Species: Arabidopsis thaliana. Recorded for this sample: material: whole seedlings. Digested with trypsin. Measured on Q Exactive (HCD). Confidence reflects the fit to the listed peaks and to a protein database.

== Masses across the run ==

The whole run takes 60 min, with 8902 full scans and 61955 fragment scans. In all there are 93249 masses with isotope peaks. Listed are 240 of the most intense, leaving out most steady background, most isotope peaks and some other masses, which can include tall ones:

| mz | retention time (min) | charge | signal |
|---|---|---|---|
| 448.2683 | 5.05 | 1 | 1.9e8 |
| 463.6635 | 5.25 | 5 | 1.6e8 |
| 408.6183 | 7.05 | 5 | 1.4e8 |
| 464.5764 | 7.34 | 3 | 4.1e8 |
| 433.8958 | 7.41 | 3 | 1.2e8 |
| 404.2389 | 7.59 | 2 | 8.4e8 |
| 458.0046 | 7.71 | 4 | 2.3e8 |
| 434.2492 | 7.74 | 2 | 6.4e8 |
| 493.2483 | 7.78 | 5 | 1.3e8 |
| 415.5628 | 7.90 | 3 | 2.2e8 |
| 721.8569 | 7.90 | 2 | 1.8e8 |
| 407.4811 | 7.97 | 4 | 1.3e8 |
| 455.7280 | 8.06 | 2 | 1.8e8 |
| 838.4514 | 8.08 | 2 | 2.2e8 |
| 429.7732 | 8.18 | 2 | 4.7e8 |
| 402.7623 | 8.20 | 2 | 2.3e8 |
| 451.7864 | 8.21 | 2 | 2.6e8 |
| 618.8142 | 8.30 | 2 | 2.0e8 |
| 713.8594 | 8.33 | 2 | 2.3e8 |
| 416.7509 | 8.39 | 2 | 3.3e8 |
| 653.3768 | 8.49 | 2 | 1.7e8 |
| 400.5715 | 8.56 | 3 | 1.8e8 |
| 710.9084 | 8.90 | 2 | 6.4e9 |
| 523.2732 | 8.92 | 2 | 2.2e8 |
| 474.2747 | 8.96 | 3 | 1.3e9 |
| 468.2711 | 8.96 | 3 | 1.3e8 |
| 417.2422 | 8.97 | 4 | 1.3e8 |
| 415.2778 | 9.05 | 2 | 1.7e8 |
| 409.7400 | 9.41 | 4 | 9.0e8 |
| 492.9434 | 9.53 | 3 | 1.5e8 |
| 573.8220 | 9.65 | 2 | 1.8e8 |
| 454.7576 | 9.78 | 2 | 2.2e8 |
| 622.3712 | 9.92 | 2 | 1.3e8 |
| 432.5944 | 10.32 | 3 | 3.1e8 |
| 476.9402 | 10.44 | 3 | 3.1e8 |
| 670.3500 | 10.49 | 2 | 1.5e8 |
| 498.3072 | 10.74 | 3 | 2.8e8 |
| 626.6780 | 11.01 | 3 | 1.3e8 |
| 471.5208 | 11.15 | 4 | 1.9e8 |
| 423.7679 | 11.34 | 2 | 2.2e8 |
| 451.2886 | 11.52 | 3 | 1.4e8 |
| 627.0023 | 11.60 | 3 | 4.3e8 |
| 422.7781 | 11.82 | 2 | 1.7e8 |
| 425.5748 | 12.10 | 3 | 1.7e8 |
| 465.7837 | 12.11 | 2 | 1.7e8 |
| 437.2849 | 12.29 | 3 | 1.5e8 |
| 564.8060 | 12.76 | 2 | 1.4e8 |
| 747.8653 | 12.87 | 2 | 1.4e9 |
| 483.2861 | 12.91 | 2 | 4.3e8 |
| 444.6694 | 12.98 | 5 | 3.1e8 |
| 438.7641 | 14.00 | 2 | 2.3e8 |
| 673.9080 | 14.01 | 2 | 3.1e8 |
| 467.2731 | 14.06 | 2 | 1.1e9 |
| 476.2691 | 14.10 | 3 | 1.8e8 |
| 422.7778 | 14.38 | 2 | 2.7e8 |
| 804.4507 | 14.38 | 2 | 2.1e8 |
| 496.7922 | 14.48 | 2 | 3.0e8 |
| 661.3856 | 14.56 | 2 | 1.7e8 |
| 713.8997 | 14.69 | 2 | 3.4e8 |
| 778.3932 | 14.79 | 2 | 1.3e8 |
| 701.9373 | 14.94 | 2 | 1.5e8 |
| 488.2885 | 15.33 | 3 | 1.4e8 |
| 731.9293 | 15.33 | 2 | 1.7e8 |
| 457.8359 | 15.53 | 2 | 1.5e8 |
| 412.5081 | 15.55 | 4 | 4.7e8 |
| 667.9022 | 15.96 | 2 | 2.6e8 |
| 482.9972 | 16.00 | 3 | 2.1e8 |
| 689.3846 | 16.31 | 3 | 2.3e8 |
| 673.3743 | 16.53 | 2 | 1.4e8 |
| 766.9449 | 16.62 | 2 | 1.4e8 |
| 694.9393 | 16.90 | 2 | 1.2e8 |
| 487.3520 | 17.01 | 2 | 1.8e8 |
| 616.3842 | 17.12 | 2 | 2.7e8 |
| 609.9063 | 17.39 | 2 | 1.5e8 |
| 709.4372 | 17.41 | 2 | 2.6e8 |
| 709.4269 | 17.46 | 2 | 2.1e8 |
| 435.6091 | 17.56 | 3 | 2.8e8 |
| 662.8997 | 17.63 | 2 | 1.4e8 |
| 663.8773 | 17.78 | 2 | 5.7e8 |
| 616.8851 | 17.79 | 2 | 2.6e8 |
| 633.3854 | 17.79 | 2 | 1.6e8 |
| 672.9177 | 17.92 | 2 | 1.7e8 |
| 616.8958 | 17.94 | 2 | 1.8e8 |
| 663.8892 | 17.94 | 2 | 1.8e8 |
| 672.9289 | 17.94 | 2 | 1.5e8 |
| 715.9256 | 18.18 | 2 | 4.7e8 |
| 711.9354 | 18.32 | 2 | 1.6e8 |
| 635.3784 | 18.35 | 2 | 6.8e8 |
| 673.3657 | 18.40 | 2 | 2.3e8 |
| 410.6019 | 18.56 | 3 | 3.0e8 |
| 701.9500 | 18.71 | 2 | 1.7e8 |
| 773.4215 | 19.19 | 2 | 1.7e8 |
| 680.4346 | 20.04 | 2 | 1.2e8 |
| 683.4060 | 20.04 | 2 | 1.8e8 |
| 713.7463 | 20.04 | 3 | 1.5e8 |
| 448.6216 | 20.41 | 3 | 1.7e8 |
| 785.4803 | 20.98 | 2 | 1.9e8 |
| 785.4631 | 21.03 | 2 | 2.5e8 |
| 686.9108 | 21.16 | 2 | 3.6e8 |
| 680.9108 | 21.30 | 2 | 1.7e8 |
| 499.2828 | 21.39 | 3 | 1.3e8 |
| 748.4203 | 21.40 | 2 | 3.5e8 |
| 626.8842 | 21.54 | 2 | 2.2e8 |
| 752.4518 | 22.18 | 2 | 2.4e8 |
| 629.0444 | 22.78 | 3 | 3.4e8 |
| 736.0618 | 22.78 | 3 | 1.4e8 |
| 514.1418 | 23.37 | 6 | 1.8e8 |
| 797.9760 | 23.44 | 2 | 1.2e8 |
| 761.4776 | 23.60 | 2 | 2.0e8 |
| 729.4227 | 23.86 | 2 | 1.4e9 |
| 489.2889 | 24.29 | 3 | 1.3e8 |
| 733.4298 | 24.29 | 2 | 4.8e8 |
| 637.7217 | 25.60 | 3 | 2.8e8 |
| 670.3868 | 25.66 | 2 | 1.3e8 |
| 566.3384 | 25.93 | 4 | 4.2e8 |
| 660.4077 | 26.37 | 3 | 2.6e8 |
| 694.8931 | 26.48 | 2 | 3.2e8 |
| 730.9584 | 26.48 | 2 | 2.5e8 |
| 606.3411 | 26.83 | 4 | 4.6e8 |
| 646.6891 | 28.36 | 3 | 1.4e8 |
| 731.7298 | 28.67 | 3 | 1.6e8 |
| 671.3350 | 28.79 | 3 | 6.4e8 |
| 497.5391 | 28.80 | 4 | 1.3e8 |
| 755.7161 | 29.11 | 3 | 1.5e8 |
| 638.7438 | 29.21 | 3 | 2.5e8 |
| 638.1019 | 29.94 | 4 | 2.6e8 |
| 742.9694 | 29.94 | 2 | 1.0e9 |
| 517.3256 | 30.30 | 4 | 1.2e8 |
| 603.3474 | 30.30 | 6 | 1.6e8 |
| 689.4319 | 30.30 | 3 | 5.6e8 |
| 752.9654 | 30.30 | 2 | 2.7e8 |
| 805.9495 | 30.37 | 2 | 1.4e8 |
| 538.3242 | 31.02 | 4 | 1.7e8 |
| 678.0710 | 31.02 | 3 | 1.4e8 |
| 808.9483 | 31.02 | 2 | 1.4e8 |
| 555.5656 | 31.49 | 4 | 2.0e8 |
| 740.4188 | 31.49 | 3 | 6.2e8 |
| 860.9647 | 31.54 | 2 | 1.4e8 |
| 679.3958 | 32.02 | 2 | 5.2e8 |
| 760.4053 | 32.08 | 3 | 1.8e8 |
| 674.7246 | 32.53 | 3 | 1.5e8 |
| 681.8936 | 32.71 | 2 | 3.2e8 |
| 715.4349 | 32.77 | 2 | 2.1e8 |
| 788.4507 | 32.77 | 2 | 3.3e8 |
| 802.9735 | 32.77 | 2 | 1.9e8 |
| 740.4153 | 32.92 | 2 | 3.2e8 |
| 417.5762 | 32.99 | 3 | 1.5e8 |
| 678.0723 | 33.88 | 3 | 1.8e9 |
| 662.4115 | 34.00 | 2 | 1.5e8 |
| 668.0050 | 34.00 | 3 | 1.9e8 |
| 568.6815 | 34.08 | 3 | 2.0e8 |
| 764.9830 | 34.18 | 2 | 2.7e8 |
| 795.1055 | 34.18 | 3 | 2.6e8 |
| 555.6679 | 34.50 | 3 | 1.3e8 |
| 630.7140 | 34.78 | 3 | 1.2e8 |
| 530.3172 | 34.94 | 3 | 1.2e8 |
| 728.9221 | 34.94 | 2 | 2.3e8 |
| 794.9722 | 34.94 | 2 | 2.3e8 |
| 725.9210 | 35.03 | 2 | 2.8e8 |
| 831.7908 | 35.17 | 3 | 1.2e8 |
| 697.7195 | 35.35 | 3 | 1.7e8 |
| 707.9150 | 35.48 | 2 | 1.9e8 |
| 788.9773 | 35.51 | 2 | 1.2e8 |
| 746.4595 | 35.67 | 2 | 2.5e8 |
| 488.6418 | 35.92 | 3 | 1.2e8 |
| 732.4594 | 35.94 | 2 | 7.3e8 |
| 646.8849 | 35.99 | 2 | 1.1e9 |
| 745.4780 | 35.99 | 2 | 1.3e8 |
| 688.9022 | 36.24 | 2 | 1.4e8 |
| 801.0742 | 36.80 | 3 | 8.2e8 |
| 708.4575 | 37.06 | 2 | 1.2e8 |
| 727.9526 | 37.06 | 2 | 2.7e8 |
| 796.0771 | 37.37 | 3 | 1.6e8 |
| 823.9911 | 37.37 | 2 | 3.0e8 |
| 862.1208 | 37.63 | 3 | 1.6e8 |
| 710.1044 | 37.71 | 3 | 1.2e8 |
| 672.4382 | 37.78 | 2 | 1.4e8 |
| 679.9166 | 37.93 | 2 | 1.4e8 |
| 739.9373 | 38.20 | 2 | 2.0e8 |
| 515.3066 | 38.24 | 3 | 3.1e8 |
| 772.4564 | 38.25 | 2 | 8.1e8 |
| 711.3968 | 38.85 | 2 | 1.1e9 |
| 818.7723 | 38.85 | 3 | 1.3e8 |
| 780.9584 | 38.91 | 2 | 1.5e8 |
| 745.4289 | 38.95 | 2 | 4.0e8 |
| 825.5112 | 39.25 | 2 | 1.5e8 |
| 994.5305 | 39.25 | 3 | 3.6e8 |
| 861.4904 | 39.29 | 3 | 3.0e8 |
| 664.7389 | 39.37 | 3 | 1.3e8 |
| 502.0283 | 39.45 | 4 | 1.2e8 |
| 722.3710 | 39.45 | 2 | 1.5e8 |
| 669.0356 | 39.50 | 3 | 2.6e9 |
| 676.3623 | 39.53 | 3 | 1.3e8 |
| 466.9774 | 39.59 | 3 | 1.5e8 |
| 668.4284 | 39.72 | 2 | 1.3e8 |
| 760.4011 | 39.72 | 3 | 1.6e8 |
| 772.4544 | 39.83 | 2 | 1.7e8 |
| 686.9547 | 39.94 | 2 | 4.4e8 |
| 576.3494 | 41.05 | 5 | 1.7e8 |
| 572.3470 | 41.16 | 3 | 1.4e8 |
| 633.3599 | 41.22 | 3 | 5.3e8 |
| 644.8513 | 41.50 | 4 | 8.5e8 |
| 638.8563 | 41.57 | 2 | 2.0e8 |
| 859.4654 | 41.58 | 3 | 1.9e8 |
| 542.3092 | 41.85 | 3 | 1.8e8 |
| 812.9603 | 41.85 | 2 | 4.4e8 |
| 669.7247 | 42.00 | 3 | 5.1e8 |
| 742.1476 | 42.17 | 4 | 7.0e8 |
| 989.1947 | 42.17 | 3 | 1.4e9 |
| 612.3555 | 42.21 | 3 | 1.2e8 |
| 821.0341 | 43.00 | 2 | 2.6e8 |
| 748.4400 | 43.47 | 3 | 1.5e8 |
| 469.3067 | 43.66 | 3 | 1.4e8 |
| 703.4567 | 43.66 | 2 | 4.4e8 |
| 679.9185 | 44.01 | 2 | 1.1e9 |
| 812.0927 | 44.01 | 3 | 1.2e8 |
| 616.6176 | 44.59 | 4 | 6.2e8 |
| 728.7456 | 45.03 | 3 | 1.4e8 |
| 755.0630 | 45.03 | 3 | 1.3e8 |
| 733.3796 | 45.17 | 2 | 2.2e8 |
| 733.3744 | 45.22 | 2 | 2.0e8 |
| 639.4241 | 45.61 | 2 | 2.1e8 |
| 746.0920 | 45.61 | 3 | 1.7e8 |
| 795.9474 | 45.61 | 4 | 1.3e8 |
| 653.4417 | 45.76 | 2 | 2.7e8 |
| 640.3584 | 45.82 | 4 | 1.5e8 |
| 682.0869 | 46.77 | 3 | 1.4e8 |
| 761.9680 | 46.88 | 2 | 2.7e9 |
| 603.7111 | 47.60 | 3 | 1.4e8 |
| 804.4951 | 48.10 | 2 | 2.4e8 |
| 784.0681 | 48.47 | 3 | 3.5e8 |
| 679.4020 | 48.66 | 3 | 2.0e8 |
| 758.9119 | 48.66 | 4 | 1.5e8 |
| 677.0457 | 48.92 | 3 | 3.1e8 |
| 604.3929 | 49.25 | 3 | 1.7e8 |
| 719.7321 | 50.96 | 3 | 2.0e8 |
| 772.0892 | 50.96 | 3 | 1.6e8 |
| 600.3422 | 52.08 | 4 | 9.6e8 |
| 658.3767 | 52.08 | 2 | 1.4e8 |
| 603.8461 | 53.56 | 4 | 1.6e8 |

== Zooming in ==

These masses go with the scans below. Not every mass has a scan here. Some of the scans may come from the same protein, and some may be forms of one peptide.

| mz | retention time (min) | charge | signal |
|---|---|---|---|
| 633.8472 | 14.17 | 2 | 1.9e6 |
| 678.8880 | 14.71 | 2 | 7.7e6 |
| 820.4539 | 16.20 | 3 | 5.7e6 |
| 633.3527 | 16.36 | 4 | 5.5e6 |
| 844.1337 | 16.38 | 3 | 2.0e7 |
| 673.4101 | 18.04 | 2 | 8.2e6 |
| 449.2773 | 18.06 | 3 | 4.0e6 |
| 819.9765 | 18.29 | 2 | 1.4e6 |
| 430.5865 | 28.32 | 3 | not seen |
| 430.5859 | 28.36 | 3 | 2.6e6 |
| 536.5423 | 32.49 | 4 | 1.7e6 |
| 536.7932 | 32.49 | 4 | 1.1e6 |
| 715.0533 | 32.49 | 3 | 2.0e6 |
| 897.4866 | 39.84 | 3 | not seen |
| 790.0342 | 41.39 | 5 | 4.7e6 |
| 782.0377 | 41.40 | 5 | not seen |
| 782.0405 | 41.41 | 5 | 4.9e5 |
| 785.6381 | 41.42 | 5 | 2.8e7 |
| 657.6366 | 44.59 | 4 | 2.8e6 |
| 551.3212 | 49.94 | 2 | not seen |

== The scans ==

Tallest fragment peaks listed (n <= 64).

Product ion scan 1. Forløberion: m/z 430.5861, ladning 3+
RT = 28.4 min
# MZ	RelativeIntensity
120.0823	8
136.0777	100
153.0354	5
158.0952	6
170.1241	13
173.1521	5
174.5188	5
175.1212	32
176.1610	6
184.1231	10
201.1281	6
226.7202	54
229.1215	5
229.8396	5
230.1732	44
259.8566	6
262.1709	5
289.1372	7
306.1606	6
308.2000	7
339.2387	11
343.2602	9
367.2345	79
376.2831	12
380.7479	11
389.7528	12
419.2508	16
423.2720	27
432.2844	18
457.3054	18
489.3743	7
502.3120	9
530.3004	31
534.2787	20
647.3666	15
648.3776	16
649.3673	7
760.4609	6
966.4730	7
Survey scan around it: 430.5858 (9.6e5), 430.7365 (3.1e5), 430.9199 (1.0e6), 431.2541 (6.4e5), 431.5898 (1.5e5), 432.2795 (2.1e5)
Marked peaks: y1 = 175.1212; y2 = 306.1606; y3 = 419.2508; y4 = 534.2787; y5 = 647.3666; y6 = 760.4609; b1 = 367.2345; b1++ = 184.1231; b2 = 530.3004; y1-NH3 = 158.0952; y2-NH3 = 289.1372; a1 = 339.2387; a2 = 502.3120; internal LD-CO = 201.1281; internal LD = 229.1215; imm(Y) = 136.0777; intact tag = 230.1732
Shortlist:
- (+229.16)-HYLLDLMR (confident, 99%)

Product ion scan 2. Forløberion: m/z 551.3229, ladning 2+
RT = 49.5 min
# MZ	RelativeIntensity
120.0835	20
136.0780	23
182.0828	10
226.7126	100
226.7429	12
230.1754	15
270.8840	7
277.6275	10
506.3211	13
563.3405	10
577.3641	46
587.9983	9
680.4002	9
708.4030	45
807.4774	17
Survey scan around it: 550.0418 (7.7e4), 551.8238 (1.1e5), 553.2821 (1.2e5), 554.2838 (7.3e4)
Marked peaks: y1 = 182.0828; b2 = 506.3211; b3 = 577.3641; b4 = 708.4030; b5 = 807.4774; a4 = 680.4002; imm(Y) = 136.0780; intact tag = 230.1754
Shortlist:
- (+229.16)-YLAMVLY (confident, 99%)

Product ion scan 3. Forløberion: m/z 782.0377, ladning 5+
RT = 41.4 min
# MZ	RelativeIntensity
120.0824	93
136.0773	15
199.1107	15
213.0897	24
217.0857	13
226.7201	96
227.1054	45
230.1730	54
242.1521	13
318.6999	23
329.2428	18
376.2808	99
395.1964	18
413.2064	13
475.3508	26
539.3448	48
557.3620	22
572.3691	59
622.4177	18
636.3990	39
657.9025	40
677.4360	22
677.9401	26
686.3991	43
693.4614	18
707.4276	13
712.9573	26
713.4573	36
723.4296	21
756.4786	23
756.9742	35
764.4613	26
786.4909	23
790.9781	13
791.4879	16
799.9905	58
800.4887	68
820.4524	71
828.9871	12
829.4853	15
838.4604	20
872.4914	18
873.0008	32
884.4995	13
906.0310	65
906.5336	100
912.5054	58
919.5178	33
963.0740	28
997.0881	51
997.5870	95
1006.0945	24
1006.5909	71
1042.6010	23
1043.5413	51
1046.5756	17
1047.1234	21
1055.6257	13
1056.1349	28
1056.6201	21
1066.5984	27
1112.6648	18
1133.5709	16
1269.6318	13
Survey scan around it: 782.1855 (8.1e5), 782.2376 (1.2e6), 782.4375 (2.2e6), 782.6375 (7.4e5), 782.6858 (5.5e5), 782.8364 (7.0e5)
Marked peaks: y1 = 376.2808; y2 = 539.3448; y3 = 636.3990; y3++ = 318.6999; y4 = 723.4296; y5 = 820.4524; y6 = 919.5178; y7 = 1066.5984; b1 = 329.2428; b6++ = 572.3691; b8++ = 677.4360; b9++ = 712.9573; b10++ = 756.4786; b11++ = 799.9905; b13++ = 906.0310; b15++ = 1006.0945; b16++ = 1055.6257; b11-H2O++ = 790.9781; b11-NH3++ = 791.4879; b15-H2O++ = 997.0881; b15-NH3++ = 997.5870; b16-NH3++ = 1047.1234; internal PD = 213.0897; internal SE = 217.0857; internal LQ = 242.1521; internal SPDL = 413.2064; imm(F) = 120.0824; imm(Y) = 136.0773; intact tag = 230.1730; b8++ iso1 = 677.9401; b9++ iso1 = 713.4573; b10++ iso1 = 756.9742; b11++ iso1 = 800.4887; b13++ iso1 = 906.5336; b16++ iso1 = 1056.1349; b16++ iso2 = 1056.6201
Shortlist:
- (+229.16)-VNITEK(+229.16)PIASSPDLSVLQSEDSAFVD(-18.01)SPYK(+229.16) (likely, 80%)
- (+229.16)-VNITEK(+229.16)PIASSPDLSVLQSEDSAFVDS(-18.01)PYK(+229.16) (unlikely, 5%)
- none of these (unlikely, 15%)
Localization is not certain.

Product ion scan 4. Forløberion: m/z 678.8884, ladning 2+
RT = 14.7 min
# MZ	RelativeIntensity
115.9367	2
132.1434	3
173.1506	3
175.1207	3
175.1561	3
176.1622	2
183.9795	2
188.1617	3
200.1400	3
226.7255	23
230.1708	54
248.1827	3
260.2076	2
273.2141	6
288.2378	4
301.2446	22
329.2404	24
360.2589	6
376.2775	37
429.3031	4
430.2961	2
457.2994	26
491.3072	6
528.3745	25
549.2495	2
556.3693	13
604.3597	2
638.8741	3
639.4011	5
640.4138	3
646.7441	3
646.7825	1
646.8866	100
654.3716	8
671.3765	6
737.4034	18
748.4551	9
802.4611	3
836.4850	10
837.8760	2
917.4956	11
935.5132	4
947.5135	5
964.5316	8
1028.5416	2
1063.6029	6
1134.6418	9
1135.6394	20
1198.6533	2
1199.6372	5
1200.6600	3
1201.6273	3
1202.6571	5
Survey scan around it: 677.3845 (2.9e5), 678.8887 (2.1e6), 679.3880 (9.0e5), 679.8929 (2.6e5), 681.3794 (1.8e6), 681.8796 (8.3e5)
Marked peaks: y1 = 376.2775; y2 = 491.3072; y3 = 654.3716; y6 = 1028.5416; b1 = 329.2404; b2 = 457.2994; b3 = 556.3693; y4-CH4SO = 737.4034; y5-CH4SO = 836.4850; y6-CH4SO = 964.5316; b4-CH4SO = 639.4011; b5-CH4SO = 802.4611; b6-CH4SO = 917.4956; a1 = 301.2446; a2 = 429.3031; a3 = 528.3745; p-CH4SO++ = 646.8866; intact tag = 230.1708; b4-CH4SO iso1 = 640.4138
Shortlist:
- (+229.16)-VQVM(+15.99)YDK(+229.16) (probable, 95%)

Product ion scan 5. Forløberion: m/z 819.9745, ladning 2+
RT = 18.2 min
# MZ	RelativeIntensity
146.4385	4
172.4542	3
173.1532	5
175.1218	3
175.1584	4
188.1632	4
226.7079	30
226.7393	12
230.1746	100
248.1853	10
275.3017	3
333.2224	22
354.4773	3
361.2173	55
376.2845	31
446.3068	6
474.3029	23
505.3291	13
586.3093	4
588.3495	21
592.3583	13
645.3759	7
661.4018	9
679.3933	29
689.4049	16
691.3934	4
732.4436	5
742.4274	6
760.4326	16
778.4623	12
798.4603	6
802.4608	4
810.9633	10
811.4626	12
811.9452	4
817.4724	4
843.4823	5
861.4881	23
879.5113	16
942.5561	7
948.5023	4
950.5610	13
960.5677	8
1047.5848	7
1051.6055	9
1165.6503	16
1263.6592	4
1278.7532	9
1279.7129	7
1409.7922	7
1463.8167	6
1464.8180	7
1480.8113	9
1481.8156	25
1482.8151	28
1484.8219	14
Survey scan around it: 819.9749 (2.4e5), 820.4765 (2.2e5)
Marked peaks: y1 = 376.2845; y2 = 505.3291; y3 = 592.3583; y4 = 679.3933; y5 = 778.4623; y6 = 879.5113; y7 = 950.5610; y8 = 1051.6055; y9 = 1165.6503; y10 = 1278.7532; b1 = 361.2173; b2 = 474.3029; b3 = 588.3495; b4 = 689.4049; b5 = 760.4326; b6 = 861.4881; b7 = 960.5677; b8 = 1047.5848; b10 = 1263.6592; y4-H2O = 661.4018; b5-H2O = 742.4274; b6-H2O = 843.4823; b7-H2O = 942.5561; a1 = 333.2224; a2 = 446.3068; a5 = 732.4436; p-H2O++ = 810.9633; p-NH3++ = 811.4626; intact tag = 230.1746
Shortlist:
- (+229.16)-MINTATVSSEK(+229.16) (confident, 99%)

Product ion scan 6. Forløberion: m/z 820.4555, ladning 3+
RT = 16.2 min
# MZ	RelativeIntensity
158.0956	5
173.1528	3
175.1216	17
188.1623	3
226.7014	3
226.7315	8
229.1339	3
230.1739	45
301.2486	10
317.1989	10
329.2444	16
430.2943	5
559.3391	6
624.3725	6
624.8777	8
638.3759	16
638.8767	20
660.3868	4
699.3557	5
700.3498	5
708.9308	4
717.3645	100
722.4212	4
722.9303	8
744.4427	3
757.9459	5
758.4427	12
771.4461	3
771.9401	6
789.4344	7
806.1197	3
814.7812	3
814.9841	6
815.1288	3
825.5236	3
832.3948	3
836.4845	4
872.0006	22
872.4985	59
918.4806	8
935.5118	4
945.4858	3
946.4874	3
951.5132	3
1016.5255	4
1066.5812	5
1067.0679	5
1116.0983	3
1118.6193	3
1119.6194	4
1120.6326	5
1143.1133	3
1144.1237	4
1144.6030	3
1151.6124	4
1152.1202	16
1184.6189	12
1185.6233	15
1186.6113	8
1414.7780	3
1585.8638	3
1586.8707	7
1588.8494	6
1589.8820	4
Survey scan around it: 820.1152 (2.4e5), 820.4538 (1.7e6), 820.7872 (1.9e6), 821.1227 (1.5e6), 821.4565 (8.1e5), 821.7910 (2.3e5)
Marked peaks: y1 = 175.1216; y3 = 317.1989; y7 = 717.3645; y8 = 832.3948; y9 = 945.4858; y10 = 1016.5255; y12 = 1184.6189; y13++ = 771.4461; b1 = 329.2444; b2 = 430.2943; b3 = 559.3391; b4 = 660.3868; b5 = 789.4344; b6 = 918.4806; b7++ = 638.3759; b9++ = 722.4212; b10++ = 757.9459; b12++ = 872.0006; b18++ = 1143.1133; y1-NH3 = 158.0956; y2-NH3 = 229.1339; y7-H2O = 699.3557; a1 = 301.2486; p-NH3+++ = 814.7812; intact tag = 230.1739; b7++ iso1 = 638.8767; y13++ iso1 = 771.9401; p-NH3+++ iso1 = 815.1288; y9 iso1 = 946.4874; y12 iso1 = 1185.6233; y12 iso2 = 1186.6113
Shortlist:
- (+229.16)-VTETEEK(+229.16)PAALDPSSEAAR (confident, 99%)

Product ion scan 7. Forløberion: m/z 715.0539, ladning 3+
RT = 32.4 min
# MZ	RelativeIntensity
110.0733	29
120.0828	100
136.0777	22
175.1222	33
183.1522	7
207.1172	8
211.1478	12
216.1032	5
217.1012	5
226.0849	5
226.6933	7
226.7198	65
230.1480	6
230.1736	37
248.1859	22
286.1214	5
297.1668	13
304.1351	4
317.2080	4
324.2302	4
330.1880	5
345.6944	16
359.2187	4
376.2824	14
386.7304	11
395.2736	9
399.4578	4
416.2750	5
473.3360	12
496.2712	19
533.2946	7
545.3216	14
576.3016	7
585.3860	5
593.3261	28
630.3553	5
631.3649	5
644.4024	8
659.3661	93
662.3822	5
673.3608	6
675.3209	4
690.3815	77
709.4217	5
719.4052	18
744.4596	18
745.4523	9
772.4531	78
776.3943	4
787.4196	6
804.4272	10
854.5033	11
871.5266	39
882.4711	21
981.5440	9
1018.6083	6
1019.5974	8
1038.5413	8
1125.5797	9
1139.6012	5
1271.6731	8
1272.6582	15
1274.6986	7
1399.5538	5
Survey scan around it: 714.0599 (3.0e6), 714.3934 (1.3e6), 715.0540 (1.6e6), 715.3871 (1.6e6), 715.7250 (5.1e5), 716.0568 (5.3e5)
Marked peaks: y1 = 175.1222; y4 = 496.2712; y5 = 593.3261; y5++ = 297.1668; y6 = 690.3815; y6++ = 345.6944; y7 = 804.4272; y9 = 1038.5413; b1 = 317.2080; b2 = 416.2750; b3 = 545.3216; b4 = 659.3661; b5 = 772.4531; b6 = 871.5266; b7 = 1018.6083; y5-NH3 = 576.3016; y6-NH3 = 673.3608; b6-NH3 = 854.5033; a4 = 631.3649; a5 = 744.4596; imm(H) = 110.0733; imm(F) = 120.0828; intact tag = 230.1736; a5 iso1 = 745.4523
Shortlist:
- (+229.16)-SVENIVFSSFNPPPSHR (confident, 99%)

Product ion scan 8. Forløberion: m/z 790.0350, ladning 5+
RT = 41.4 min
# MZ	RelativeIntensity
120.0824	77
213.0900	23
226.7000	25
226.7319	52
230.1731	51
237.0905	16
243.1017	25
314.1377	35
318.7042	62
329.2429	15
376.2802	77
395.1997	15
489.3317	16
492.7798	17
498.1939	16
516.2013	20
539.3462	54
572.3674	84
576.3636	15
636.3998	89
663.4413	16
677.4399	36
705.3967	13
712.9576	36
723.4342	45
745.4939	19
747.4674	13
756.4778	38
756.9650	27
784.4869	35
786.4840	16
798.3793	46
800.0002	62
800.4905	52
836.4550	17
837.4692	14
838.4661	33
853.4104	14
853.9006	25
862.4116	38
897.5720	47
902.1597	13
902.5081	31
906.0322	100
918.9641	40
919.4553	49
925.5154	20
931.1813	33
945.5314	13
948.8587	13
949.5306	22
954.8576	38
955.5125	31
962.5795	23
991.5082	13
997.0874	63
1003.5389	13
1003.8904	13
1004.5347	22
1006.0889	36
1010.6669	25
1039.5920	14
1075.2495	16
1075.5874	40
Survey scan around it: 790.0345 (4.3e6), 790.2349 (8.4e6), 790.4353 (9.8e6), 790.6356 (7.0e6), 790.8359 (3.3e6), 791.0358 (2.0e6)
Marked peaks: y1 = 376.2802; y2 = 539.3462; y3 = 636.3998; y3++ = 318.7042; y4 = 723.4342; y5 = 838.4661; y12++ = 798.3793; y13++ = 862.4116; y14++ = 918.9641; b1 = 329.2429; b6++ = 572.3674; b8++ = 677.4399; b9++ = 712.9576; b10++ = 756.4778; b11++ = 800.0002; b13++ = 906.0322; b14++ = 962.5795; b15++ = 1006.0889; y13-H2O++ = 853.4104; y13-NH3++ = 853.9006; b10-H2O++ = 747.4674; b15-H2O++ = 997.0874; internal PD = 213.0900; imm(F) = 120.0824; intact tag = 230.1731; b11++ iso1 = 800.4905; y14++ iso1 = 919.4553
Shortlist:
- (+229.16)-VNITEK(+229.16)PIASSPDLSVLQSEDSAFVDSPYK(+229.16) and a sodium ion in place of a proton (+21.982 Da), position not fixed by the fragments (probable, 90%)

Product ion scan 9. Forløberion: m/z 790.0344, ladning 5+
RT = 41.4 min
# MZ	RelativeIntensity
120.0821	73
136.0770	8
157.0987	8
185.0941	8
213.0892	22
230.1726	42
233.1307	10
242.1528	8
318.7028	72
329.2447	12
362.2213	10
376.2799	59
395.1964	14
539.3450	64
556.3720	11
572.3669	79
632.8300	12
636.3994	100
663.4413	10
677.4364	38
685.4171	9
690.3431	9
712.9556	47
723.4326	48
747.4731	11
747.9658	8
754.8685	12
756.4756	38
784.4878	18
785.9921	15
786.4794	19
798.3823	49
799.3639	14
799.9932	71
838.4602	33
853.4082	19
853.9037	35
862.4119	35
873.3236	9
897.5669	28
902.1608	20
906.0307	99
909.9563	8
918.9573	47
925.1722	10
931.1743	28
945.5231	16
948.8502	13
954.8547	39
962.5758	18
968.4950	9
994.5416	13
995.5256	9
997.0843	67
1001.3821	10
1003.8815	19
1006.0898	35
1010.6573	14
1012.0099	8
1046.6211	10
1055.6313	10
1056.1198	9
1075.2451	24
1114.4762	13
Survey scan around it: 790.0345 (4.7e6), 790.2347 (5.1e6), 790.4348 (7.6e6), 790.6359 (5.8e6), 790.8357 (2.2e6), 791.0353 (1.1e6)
Same precursor as scan 8 and at about the same time. The peaks in common include scan 8's y2, y3, y3++, y4, y5, y12++, y13++ and y14++.
Marked peaks: y1 = 376.2799; y2 = 539.3450; y3 = 636.3994; y3++ = 318.7028; y4 = 723.4326; y4++ = 362.2213; y5 = 838.4602; y10++ = 690.3431; y11++ = 754.8685; y12++ = 798.3823; y13++ = 862.4119; y14++ = 918.9573; y15++ = 968.4950; y16++ = 1012.0099; b1 = 329.2447; b3 = 556.3720; b6++ = 572.3669; b8++ = 677.4364; b9++ = 712.9556; b10++ = 756.4756; b11++ = 799.9932; b13++ = 906.0307; b14++ = 962.5758; b15++ = 1006.0898; b16++ = 1055.6313; y13-H2O++ = 853.4082; y13-NH3++ = 853.9037; y14-H2O++ = 909.9563; b10-H2O++ = 747.4731; b10-NH3++ = 747.9658; b15-H2O++ = 997.0843; b16-H2O++ = 1046.6211; internal SP-CO = 157.0987; internal SP = 185.0941; internal PD = 213.0892; internal LQ = 242.1528; internal TEK(+229.16)P = 685.4171; imm(F) = 120.0821; imm(Y) = 136.0770; intact tag = 230.1726; b16++ iso1 = 1056.1198
Shortlist:
- (+229.16)-VNITEK(+229.16)PIASSPDLSVLQSEDSAFVDSPYK(+229.16) and a sodium ion in place of a proton (+21.982 Da), position not fixed by the fragments (probable, 90%)

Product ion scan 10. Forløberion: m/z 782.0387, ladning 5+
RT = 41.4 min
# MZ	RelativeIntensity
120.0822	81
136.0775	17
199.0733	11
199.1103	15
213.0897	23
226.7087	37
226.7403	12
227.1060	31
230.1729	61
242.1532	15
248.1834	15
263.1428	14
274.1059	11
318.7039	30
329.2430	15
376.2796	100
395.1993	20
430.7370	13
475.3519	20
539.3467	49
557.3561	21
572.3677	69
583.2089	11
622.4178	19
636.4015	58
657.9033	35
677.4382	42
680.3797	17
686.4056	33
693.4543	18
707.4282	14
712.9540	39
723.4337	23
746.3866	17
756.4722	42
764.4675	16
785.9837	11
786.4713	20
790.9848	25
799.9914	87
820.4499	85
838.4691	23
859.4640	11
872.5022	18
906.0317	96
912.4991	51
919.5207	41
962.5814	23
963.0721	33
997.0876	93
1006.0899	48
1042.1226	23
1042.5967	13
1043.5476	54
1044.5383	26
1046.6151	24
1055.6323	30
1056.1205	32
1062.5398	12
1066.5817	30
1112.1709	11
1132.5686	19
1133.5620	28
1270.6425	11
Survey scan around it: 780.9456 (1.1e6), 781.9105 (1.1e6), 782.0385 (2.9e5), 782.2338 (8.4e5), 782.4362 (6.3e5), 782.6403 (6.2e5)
Relative to scan 9, this peptide measures about 39.98 Da lighter. Recurring here: scan 9's b14++, b15++, b16++, y1, y2, y3, y3++ and y4.
Marked peaks: y1 = 376.2796; y2 = 539.3467; y3 = 636.4015; y3++ = 318.7039; y4 = 723.4337; y5 = 820.4499; y6 = 919.5207; y7 = 1066.5817; b1 = 329.2430; b5 = 786.4713; b6++ = 572.3677; b8++ = 677.4382; b9++ = 712.9540; b10++ = 756.4722; b11++ = 799.9914; b13++ = 906.0317; b14++ = 962.5814; b15++ = 1006.0899; b16++ = 1055.6323; b17++ = 1112.1709; b11-H2O++ = 790.9848; b15-H2O++ = 997.0876; b16-H2O++ = 1046.6151; internal PD = 213.0897; internal LQ = 242.1532; internal DSA = 274.1059; imm(F) = 120.0822; imm(Y) = 136.0775; intact tag = 230.1729; b14++ iso1 = 963.0721; b16++ iso1 = 1056.1205
Shortlist:
- (+229.16)-VNITEK(+229.16)PIASSPDLSVLQSEDSAFVD(-18.01)SPYK(+229.16) (likely, 80%)
- none of these (unlikely, 20%)

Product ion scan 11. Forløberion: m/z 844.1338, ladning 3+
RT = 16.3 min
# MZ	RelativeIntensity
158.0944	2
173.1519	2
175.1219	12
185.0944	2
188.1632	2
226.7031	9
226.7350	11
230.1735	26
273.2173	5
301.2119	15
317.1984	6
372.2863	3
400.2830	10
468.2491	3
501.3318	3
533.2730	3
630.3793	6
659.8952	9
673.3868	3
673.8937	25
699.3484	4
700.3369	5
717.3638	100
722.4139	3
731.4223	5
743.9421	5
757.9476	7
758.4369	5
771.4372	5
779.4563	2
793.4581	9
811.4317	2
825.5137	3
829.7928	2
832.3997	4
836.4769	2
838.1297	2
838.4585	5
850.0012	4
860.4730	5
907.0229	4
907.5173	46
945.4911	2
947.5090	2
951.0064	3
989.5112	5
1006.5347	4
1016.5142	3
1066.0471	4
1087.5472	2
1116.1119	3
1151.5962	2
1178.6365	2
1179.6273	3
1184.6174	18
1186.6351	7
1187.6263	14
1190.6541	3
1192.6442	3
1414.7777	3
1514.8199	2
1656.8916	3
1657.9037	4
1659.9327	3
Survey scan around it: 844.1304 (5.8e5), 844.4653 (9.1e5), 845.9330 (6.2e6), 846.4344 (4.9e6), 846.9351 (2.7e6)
Compared with scan 6, this peptide measures about 71.03 Da heavier. Shared peaks include scan 6's y1, y3, y7, y8, y9, y10, y12 and y13++. Shifted by that mass: that scan's b1 to 400.2830 (b2 here), b2 to 501.3318 (b3 here), b3 to 630.3793 (b4 here), b4 to 731.4223 (b5 here), b5 to 860.4730 (b6 here).
Marked peaks: y1 = 175.1219; y3 = 317.1984; y5 = 533.2730; y7 = 717.3638; y8 = 832.3997; y9 = 945.4911; y10 = 1016.5142; y11 = 1087.5472; y12 = 1184.6174; y13++ = 771.4372; y16++ = 951.0064; y18++ = 1066.0471; b1 = 301.2119; b2 = 400.2830; b3 = 501.3318; b4 = 630.3793; b5 = 731.4223; b6 = 860.4730; b7 = 989.5112; b8++ = 673.8937; b9++ = 722.4139; b10++ = 757.9476; b11++ = 793.4581; b12++ = 850.0012; b13++ = 907.5173; b19++ = 1178.6365; y1-NH3 = 158.0944; y7-H2O = 699.3484; y7-NH3 = 700.3369; y17-H2O++ = 1006.5347; b14-NH3++ = 947.5090; a1 = 273.2173; a2 = 372.2863; p-H2O+++ = 838.1297; p-NH3+++ = 838.4585; internal PS = 185.0944; internal PAALD = 468.2491; intact tag = 230.1735; b10++ iso1 = 758.4369
Shortlist:
- (+229.16)-AVTETEEK(+229.16)PAALDPSSEAAR (confident, 99%)

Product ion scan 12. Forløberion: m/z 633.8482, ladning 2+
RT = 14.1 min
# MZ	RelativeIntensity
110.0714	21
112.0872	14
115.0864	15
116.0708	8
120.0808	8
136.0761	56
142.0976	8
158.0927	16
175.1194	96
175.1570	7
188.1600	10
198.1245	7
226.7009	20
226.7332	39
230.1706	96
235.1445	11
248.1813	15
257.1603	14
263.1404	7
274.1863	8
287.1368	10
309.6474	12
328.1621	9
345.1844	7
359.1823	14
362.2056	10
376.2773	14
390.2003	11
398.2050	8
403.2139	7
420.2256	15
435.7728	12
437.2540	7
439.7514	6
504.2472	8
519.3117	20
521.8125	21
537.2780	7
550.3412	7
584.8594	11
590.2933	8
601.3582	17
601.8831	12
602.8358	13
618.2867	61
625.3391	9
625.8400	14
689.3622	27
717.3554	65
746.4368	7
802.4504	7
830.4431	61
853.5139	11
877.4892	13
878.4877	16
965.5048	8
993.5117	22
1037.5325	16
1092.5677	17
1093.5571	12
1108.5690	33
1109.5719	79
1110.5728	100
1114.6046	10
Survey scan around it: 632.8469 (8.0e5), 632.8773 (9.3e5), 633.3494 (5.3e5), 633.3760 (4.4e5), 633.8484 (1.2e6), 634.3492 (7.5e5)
Marked peaks: y1 = 175.1194; y2 = 274.1863; y3 = 437.2540; y4 = 550.3412; y7 = 877.4892; b1 = 390.2003; b2 = 504.2472; b3 = 618.2867; b4 = 717.3554; b5 = 830.4431; b6 = 993.5117; b7 = 1092.5677; y1-NH3 = 158.0927; y2-NH3 = 257.1603; y3-NH3 = 420.2256; y6-NH3 = 746.4368; a1 = 362.2056; a3 = 590.2933; a4 = 689.3622; a5 = 802.4504; a6 = 965.5048; p-NH3++ = 625.3391; internal NNV = 328.1621; imm(R-NH3) = 112.0872; imm(Y) = 136.0761; intact tag = 230.1706; b7 iso1 = 1093.5571
Shortlist:
- (+229.16)-C(+57.02)NNVLYVR (confident, 99%)

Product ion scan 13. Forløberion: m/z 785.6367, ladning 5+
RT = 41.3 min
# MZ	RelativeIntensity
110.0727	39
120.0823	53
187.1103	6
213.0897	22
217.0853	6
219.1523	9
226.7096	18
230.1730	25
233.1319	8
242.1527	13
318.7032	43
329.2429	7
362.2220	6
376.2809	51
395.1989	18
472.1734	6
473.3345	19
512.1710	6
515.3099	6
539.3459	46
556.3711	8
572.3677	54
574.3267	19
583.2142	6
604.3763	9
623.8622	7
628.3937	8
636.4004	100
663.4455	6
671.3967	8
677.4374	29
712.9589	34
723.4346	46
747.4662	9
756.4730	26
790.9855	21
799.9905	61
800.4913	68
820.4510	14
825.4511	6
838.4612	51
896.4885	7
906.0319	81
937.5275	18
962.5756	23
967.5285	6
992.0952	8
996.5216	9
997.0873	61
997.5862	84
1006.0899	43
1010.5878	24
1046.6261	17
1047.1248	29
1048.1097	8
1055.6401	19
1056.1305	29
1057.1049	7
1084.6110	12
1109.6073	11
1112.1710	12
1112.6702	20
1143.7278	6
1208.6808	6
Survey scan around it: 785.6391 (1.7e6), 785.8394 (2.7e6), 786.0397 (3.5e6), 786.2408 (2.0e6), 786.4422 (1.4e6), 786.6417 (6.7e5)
Relative to scan 9, this peptide measures about 21.99 Da lighter. The peaks in common include that scan's b15++, y1, y2, y3, y3++, y4, y4++ and y5.
Marked peaks: y1 = 376.2809; y2 = 539.3459; y3 = 636.4004; y3++ = 318.7032; y4 = 723.4346; y4++ = 362.2220; y5 = 838.4612; y6 = 937.5275; y7 = 1084.6110; b1 = 329.2429; b3 = 556.3711; b6 = 1143.7278; b6++ = 572.3677; b8++ = 677.4374; b9++ = 712.9589; b10++ = 756.4730; b11++ = 799.9905; b13++ = 906.0319; b14++ = 962.5756; b15++ = 1006.0899; b17++ = 1112.1710; y5-H2O = 820.4510; b10-H2O++ = 747.4662; b11-H2O++ = 790.9855; b15-H2O++ = 997.0873; b15-NH3++ = 997.5862; b16-H2O++ = 1046.6261; internal SV = 187.1103; internal PD = 213.0897; internal SE = 217.0853; internal LQ = 242.1527; imm(F) = 120.0823; intact tag = 230.1730; b11++ iso1 = 800.4913; b16-H2O++ iso1 = 1047.1248; b17++ iso1 = 1112.6702
Shortlist:
- (+229.16)-VNITEK(+229.16)PIASSPDLSVLQSEDSAFVDSPYK(+229.16) (confident, 99%)

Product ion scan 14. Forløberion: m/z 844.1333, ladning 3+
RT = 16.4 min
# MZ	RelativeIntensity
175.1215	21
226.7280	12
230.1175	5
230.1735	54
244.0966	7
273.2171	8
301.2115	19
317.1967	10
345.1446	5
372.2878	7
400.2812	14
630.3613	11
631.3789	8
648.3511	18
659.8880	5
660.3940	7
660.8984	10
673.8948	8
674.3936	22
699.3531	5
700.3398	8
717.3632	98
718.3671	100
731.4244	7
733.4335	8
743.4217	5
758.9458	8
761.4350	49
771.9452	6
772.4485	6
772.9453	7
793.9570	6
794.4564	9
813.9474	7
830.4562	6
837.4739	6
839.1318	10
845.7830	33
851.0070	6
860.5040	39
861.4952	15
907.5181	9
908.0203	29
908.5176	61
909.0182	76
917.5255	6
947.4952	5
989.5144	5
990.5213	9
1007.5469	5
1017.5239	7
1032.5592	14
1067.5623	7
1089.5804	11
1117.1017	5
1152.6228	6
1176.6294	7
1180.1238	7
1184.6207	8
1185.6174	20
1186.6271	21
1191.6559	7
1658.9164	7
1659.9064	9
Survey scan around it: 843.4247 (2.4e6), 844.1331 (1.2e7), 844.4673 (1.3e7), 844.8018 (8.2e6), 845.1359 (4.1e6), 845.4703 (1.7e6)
The same precursor as scan 11 and at about the same time. Shared peaks include that scan's b2, b5, b7, b8++, b13++, y1, y3 and y7.
Marked peaks: y1 = 175.1215; y3 = 317.1967; y7 = 717.3632; b1 = 301.2115; b2 = 400.2812; b5 = 731.4244; b7 = 989.5144; b8++ = 673.8948; b13++ = 907.5181; y7-H2O = 699.3531; y7-NH3 = 700.3398; a1 = 273.2171; a2 = 372.2878; intact tag = 230.1735
Shortlist:
- (+229.16)-AVTETEEK(+229.16)PAALDPSSEAAR (probable, 90%)

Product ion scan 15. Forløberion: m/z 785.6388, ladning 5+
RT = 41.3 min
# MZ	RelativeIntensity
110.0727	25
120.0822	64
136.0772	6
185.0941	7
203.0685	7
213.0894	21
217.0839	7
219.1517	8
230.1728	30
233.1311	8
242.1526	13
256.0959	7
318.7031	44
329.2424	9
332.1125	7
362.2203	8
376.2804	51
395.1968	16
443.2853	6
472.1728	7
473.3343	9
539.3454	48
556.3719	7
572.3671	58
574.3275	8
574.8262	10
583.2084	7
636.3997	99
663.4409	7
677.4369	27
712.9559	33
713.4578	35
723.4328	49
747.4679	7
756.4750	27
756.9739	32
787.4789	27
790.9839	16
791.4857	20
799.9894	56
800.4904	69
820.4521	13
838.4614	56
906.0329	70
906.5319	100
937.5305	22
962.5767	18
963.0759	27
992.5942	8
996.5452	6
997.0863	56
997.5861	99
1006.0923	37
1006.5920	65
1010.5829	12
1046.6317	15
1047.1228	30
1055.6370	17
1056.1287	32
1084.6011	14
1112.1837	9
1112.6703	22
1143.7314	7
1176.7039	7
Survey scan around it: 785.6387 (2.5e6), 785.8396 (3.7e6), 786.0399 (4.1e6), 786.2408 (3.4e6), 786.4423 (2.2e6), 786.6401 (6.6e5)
The same precursor as scan 13 and at about the same time. Shared peaks include that scan's y2, y3, y3++, y4, y4++, y5, y6 and y7.
Marked peaks: y1 = 376.2804; y2 = 539.3454; y3 = 636.3997; y3++ = 318.7031; y4 = 723.4328; y4++ = 362.2203; y5 = 838.4614; y6 = 937.5305; y7 = 1084.6011; b1 = 329.2424; b2 = 443.2853; b3 = 556.3719; b6 = 1143.7314; b6++ = 572.3671; b8++ = 677.4369; b9++ = 712.9559; b10++ = 756.4750; b11++ = 799.9894; b13++ = 906.0329; b14++ = 962.5767; b15++ = 1006.0923; y5-H2O = 820.4521; b10-H2O++ = 747.4679; b11-H2O++ = 790.9839; b15-H2O++ = 997.0863; internal SP = 185.0941; internal DS = 203.0685; internal PD = 213.0894; internal SE = 217.0839; internal LQ = 242.1526; internal SED = 332.1125; imm(F) = 120.0822; imm(Y) = 136.0772; intact tag = 230.1728; b9++ iso1 = 713.4578; b10++ iso1 = 756.9739; b11-H2O++ iso1 = 791.4857; b11++ iso1 = 800.4904; b13++ iso1 = 906.5319; b14++ iso1 = 963.0759; b15-H2O++ iso1 = 997.5861; b15++ iso1 = 1006.5920
Shortlist:
- (+229.16)-VNITEK(+229.16)PIASSPDLSVLQSEDSAFVDSPYK(+229.16) (confident, 99%)

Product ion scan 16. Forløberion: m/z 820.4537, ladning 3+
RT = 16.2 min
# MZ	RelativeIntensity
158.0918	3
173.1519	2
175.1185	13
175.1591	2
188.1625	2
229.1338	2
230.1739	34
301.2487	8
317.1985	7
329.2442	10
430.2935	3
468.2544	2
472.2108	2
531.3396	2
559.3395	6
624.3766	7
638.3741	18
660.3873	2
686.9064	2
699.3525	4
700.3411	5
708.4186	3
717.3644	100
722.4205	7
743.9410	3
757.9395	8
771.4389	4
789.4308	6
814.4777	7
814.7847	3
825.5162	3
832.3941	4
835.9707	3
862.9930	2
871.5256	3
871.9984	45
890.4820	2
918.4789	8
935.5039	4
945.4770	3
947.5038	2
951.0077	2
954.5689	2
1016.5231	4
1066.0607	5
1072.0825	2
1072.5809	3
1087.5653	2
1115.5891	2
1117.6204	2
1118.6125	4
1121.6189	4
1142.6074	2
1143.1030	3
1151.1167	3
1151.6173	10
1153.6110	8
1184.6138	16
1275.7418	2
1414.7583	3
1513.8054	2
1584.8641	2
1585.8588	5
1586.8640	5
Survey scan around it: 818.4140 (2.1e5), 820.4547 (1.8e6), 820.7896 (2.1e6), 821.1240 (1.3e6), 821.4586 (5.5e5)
Same precursor as scan 6 and at about the same time. Recurring here: that scan's y1, y3, y7, y8, y9, y10, y12 and y13++.
Marked peaks: y1 = 175.1185; y3 = 317.1985; y7 = 717.3644; y8 = 832.3941; y9 = 945.4770; y10 = 1016.5231; y11 = 1087.5653; y12 = 1184.6138; y13++ = 771.4389; y14++ = 835.9707; y16++ = 951.0077; y18++ = 1066.0607; b1 = 329.2442; b2 = 430.2935; b3 = 559.3395; b4 = 660.3873; b5 = 789.4308; b6 = 918.4789; b7 = 1275.7418; b7++ = 638.3741; b8++ = 686.9064; b9++ = 722.4205; b10++ = 757.9395; b11++ = 814.4777; b12++ = 871.9984; b16++ = 1072.0825; b18++ = 1143.1030; y1-NH3 = 158.0918; y2-NH3 = 229.1338; y7-H2O = 699.3525; y7-NH3 = 700.3411; b12-H2O++ = 862.9930; a1 = 301.2487; a3 = 531.3396; a6 = 890.4820; p-NH3+++ = 814.7847; internal PAALD = 468.2544; internal PSSEA = 472.2108; intact tag = 230.1739; b16++ iso1 = 1072.5809
Shortlist:
- (+229.16)-VTETEEK(+229.16)PAALDPSSEAAR (confident, 99%)

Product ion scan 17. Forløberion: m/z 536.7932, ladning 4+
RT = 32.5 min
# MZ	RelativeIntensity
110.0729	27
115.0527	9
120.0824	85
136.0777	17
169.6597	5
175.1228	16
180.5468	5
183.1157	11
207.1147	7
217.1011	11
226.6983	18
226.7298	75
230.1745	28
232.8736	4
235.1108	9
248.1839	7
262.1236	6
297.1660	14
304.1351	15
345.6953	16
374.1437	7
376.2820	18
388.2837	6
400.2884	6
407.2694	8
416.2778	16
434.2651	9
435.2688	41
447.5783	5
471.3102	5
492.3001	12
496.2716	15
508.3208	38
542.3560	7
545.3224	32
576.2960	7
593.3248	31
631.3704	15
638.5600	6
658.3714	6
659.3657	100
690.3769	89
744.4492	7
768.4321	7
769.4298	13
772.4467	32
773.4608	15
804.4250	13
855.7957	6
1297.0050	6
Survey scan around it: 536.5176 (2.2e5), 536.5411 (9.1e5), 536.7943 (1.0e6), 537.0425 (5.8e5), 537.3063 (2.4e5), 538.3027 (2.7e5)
Marked peaks: y1 = 175.1228; y4 = 496.2716; y5 = 593.3248; y5++ = 297.1660; y6 = 690.3769; y6++ = 345.6953; y7 = 804.4250; b2 = 416.2778; b3 = 545.3224; b4 = 659.3657; b5 = 772.4467; y5-NH3 = 576.2960; a2 = 388.2837; a4 = 631.3704; a5 = 744.4492; internal FS-CO = 207.1147; internal FS-H2O = 217.1011; internal FS = 235.1108; internal FN = 262.1236; imm(H) = 110.0729; imm(F) = 120.0824; intact tag = 230.1745; b5 iso1 = 773.4608
Shortlist:
- (+229.16)-SVENIVFSSFNPPPSHR via the M+1 peak (confident, 99%)

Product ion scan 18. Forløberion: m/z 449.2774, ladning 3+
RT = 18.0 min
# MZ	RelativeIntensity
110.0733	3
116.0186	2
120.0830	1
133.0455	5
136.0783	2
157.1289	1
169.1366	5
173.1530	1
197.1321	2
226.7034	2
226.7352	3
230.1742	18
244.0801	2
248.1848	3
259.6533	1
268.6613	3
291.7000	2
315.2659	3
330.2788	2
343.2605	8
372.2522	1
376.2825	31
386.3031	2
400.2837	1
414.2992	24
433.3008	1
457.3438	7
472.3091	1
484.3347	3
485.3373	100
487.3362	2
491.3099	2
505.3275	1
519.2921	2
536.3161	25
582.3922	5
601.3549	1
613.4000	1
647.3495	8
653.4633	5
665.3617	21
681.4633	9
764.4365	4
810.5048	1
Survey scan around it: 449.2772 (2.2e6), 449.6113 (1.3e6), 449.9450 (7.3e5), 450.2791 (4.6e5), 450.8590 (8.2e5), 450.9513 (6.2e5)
Marked peaks: y1 = 376.2825; y2 = 536.3161; y2++ = 268.6613; y3 = 665.3617; y4 = 764.4365; b1 = 343.2605; b2 = 414.2992; b3 = 485.3373; b4 = 582.3922; b5 = 681.4633; b6 = 810.5048; y2-NH3 = 519.2921; y3-H2O = 647.3495; a1 = 315.2659; a2 = 386.3031; a3 = 457.3438; a5 = 653.4633; internal PV-CO = 169.1366; internal PV = 197.1321; imm(C(cam)) = 133.0455; intact tag = 230.1742
Shortlist:
- (+229.16)-LAAPVEC(+57.02)K(+229.16) (confident, 99%)

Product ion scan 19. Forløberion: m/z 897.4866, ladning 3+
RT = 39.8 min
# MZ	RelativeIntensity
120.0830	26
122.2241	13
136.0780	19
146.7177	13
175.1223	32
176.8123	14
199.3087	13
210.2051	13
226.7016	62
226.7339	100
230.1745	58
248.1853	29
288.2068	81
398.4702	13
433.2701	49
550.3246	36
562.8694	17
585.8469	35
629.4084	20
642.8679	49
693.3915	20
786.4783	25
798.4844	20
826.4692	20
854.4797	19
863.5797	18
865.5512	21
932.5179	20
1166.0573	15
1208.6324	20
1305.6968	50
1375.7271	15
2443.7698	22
Marked peaks: y1 = 175.1223; y2 = 288.2068; y5 = 629.4084; y8 = 932.5179; y10 = 1208.6324; y11 = 1305.6968; b3 = 865.5512; b3++ = 433.2701; b5++ = 550.3246; b6++ = 585.8469; b7++ = 642.8679; b8++ = 693.3915; imm(F) = 120.0830; imm(Y) = 136.0780; intact tag = 230.1745
Shortlist:
- (+229.16)-K(+229.16)YDFSANTPFETSDILDLR (confident, 99%)

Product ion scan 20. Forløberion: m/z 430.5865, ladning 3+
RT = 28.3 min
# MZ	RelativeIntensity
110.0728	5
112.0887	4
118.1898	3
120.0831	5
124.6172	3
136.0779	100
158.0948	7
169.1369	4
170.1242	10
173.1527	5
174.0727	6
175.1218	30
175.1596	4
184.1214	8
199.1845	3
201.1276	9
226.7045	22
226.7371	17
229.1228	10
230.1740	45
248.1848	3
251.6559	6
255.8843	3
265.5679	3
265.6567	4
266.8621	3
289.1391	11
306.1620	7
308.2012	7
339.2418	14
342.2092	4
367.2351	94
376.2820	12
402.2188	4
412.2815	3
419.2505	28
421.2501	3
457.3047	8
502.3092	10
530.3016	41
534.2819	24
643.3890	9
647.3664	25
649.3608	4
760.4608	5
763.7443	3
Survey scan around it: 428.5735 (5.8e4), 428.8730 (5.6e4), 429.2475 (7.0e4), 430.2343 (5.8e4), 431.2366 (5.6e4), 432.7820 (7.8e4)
Same precursor as scan 1 and at about the same time. Shared peaks include that scan's b1, b1++, b2, y1, y2, y3, y4 and y5.
Marked peaks: y1 = 175.1218; y2 = 306.1620; y3 = 419.2505; y4 = 534.2819; y5 = 647.3664; b1 = 367.2351; b1++ = 184.1214; b2 = 530.3016; b2++ = 265.6567; b3 = 643.3890; y1-NH3 = 158.0948; y2-NH3 = 289.1391; a1 = 339.2418; a2 = 502.3092; internal LD-CO = 201.1276; internal LD = 229.1228; internal LLD = 342.2092; imm(H) = 110.0728; imm(R-NH3) = 112.0887; imm(Y) = 136.0779; intact tag = 230.1740
Shortlist:
- (+229.16)-HYLLDLMR (confident, 99%)

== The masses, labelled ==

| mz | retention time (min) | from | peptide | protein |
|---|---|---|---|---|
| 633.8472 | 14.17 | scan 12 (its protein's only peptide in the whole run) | (+229.16)-C(+57.02)NNVLYVR | At4g30220 (rests on one peptide) |
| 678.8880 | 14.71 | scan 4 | (+229.16)-VQVM(+15.99)YDK(+229.16) | Clustered mitochondria protein homolog (A0A7G2EQQ3) |
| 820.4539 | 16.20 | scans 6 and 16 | (+229.16)-VTETEEK(+229.16)PAALDPSSEAAR | Clustered mitochondria protein homolog (A0A7G2EQQ3) |
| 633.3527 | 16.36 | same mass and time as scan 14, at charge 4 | (+229.16)-AVTETEEK(+229.16)PAALDPSSEAAR | Clustered mitochondria protein homolog (A0A7G2EQQ3) |
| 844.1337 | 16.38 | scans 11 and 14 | (+229.16)-AVTETEEK(+229.16)PAALDPSSEAAR | Clustered mitochondria protein homolog (A0A7G2EQQ3) |
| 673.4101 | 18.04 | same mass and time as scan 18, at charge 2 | (+229.16)-LAAPVEC(+57.02)K(+229.16) | Clustered mitochondria protein homolog (A0A7G2EQQ3) |
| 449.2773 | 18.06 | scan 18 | (+229.16)-LAAPVEC(+57.02)K(+229.16) | Clustered mitochondria protein homolog (A0A7G2EQQ3) |
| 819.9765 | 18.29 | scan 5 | (+229.16)-MINTATVSSEK(+229.16) | Clustered mitochondria protein homolog (A0A7G2EQQ3) |
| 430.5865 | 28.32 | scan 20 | (+229.16)-HYLLDLMR | Clustered mitochondria protein homolog (A0A7G2EQQ3) |
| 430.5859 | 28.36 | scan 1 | (+229.16)-HYLLDLMR | Clustered mitochondria protein homolog (A0A7G2EQQ3) |
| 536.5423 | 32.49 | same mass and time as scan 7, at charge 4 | (+229.16)-SVENIVFSSFNPPPSHR | Clustered mitochondria protein homolog (A0A7G2EQQ3) |
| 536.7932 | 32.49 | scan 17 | (+229.16)-SVENIVFSSFNPPPSHR via the M+1 peak | Clustered mitochondria protein homolog (A0A7G2EQQ3) |
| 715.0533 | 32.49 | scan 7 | (+229.16)-SVENIVFSSFNPPPSHR | Clustered mitochondria protein homolog (A0A7G2EQQ3) |
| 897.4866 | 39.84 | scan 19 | (+229.16)-K(+229.16)YDFSANTPFETSDILDLR | Clustered mitochondria protein homolog (A0A7G2EQQ3) |
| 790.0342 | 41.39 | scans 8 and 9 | (+229.16)-VNITEK(+229.16)PIASSPDLSVLQSEDSAFVDSPYK(+229.16) with a sodium ion in place of a proton (+21.982 Da) (unlocalised) | Clustered mitochondria protein homolog (A0A7G2EQQ3) |
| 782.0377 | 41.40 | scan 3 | (+229.16)-VNITEK(+229.16)PIASSPDLSVLQSEDSAFVD(-18.01)SPYK(+229.16) (site uncertain) | Clustered mitochondria protein homolog (A0A7G2EQQ3) |
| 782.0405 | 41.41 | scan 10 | (+229.16)-VNITEK(+229.16)PIASSPDLSVLQSEDSAFVD(-18.01)SPYK(+229.16) (uncertain) | Clustered mitochondria protein homolog (A0A7G2EQQ3), if the peptide is right |
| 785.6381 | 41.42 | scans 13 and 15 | (+229.16)-VNITEK(+229.16)PIASSPDLSVLQSEDSAFVDSPYK(+229.16) | Clustered mitochondria protein homolog (A0A7G2EQQ3) |
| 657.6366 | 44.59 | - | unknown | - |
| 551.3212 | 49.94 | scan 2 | (+229.16)-YLAMVLY | Clustered mitochondria protein homolog (A0A7G2EQQ3) |

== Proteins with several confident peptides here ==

- Scans 1, 2, 3, 4, 5, 6, 7, 8, 9, 11, 13, 14, 15, 16, 17, 18, 19 and 20: 10 peptides of Clustered mitochondria protein homolog (AT9943_LOCUS13402, A0A7G2EQQ3). These scans cover residues 295-311, 664-671, 680-687, 1016-1034, 1094-1100, 1346-1356, 1438-1457, 1486-1492 and 1530-1559 of its 1634 residues. Scan 10 may belong here too.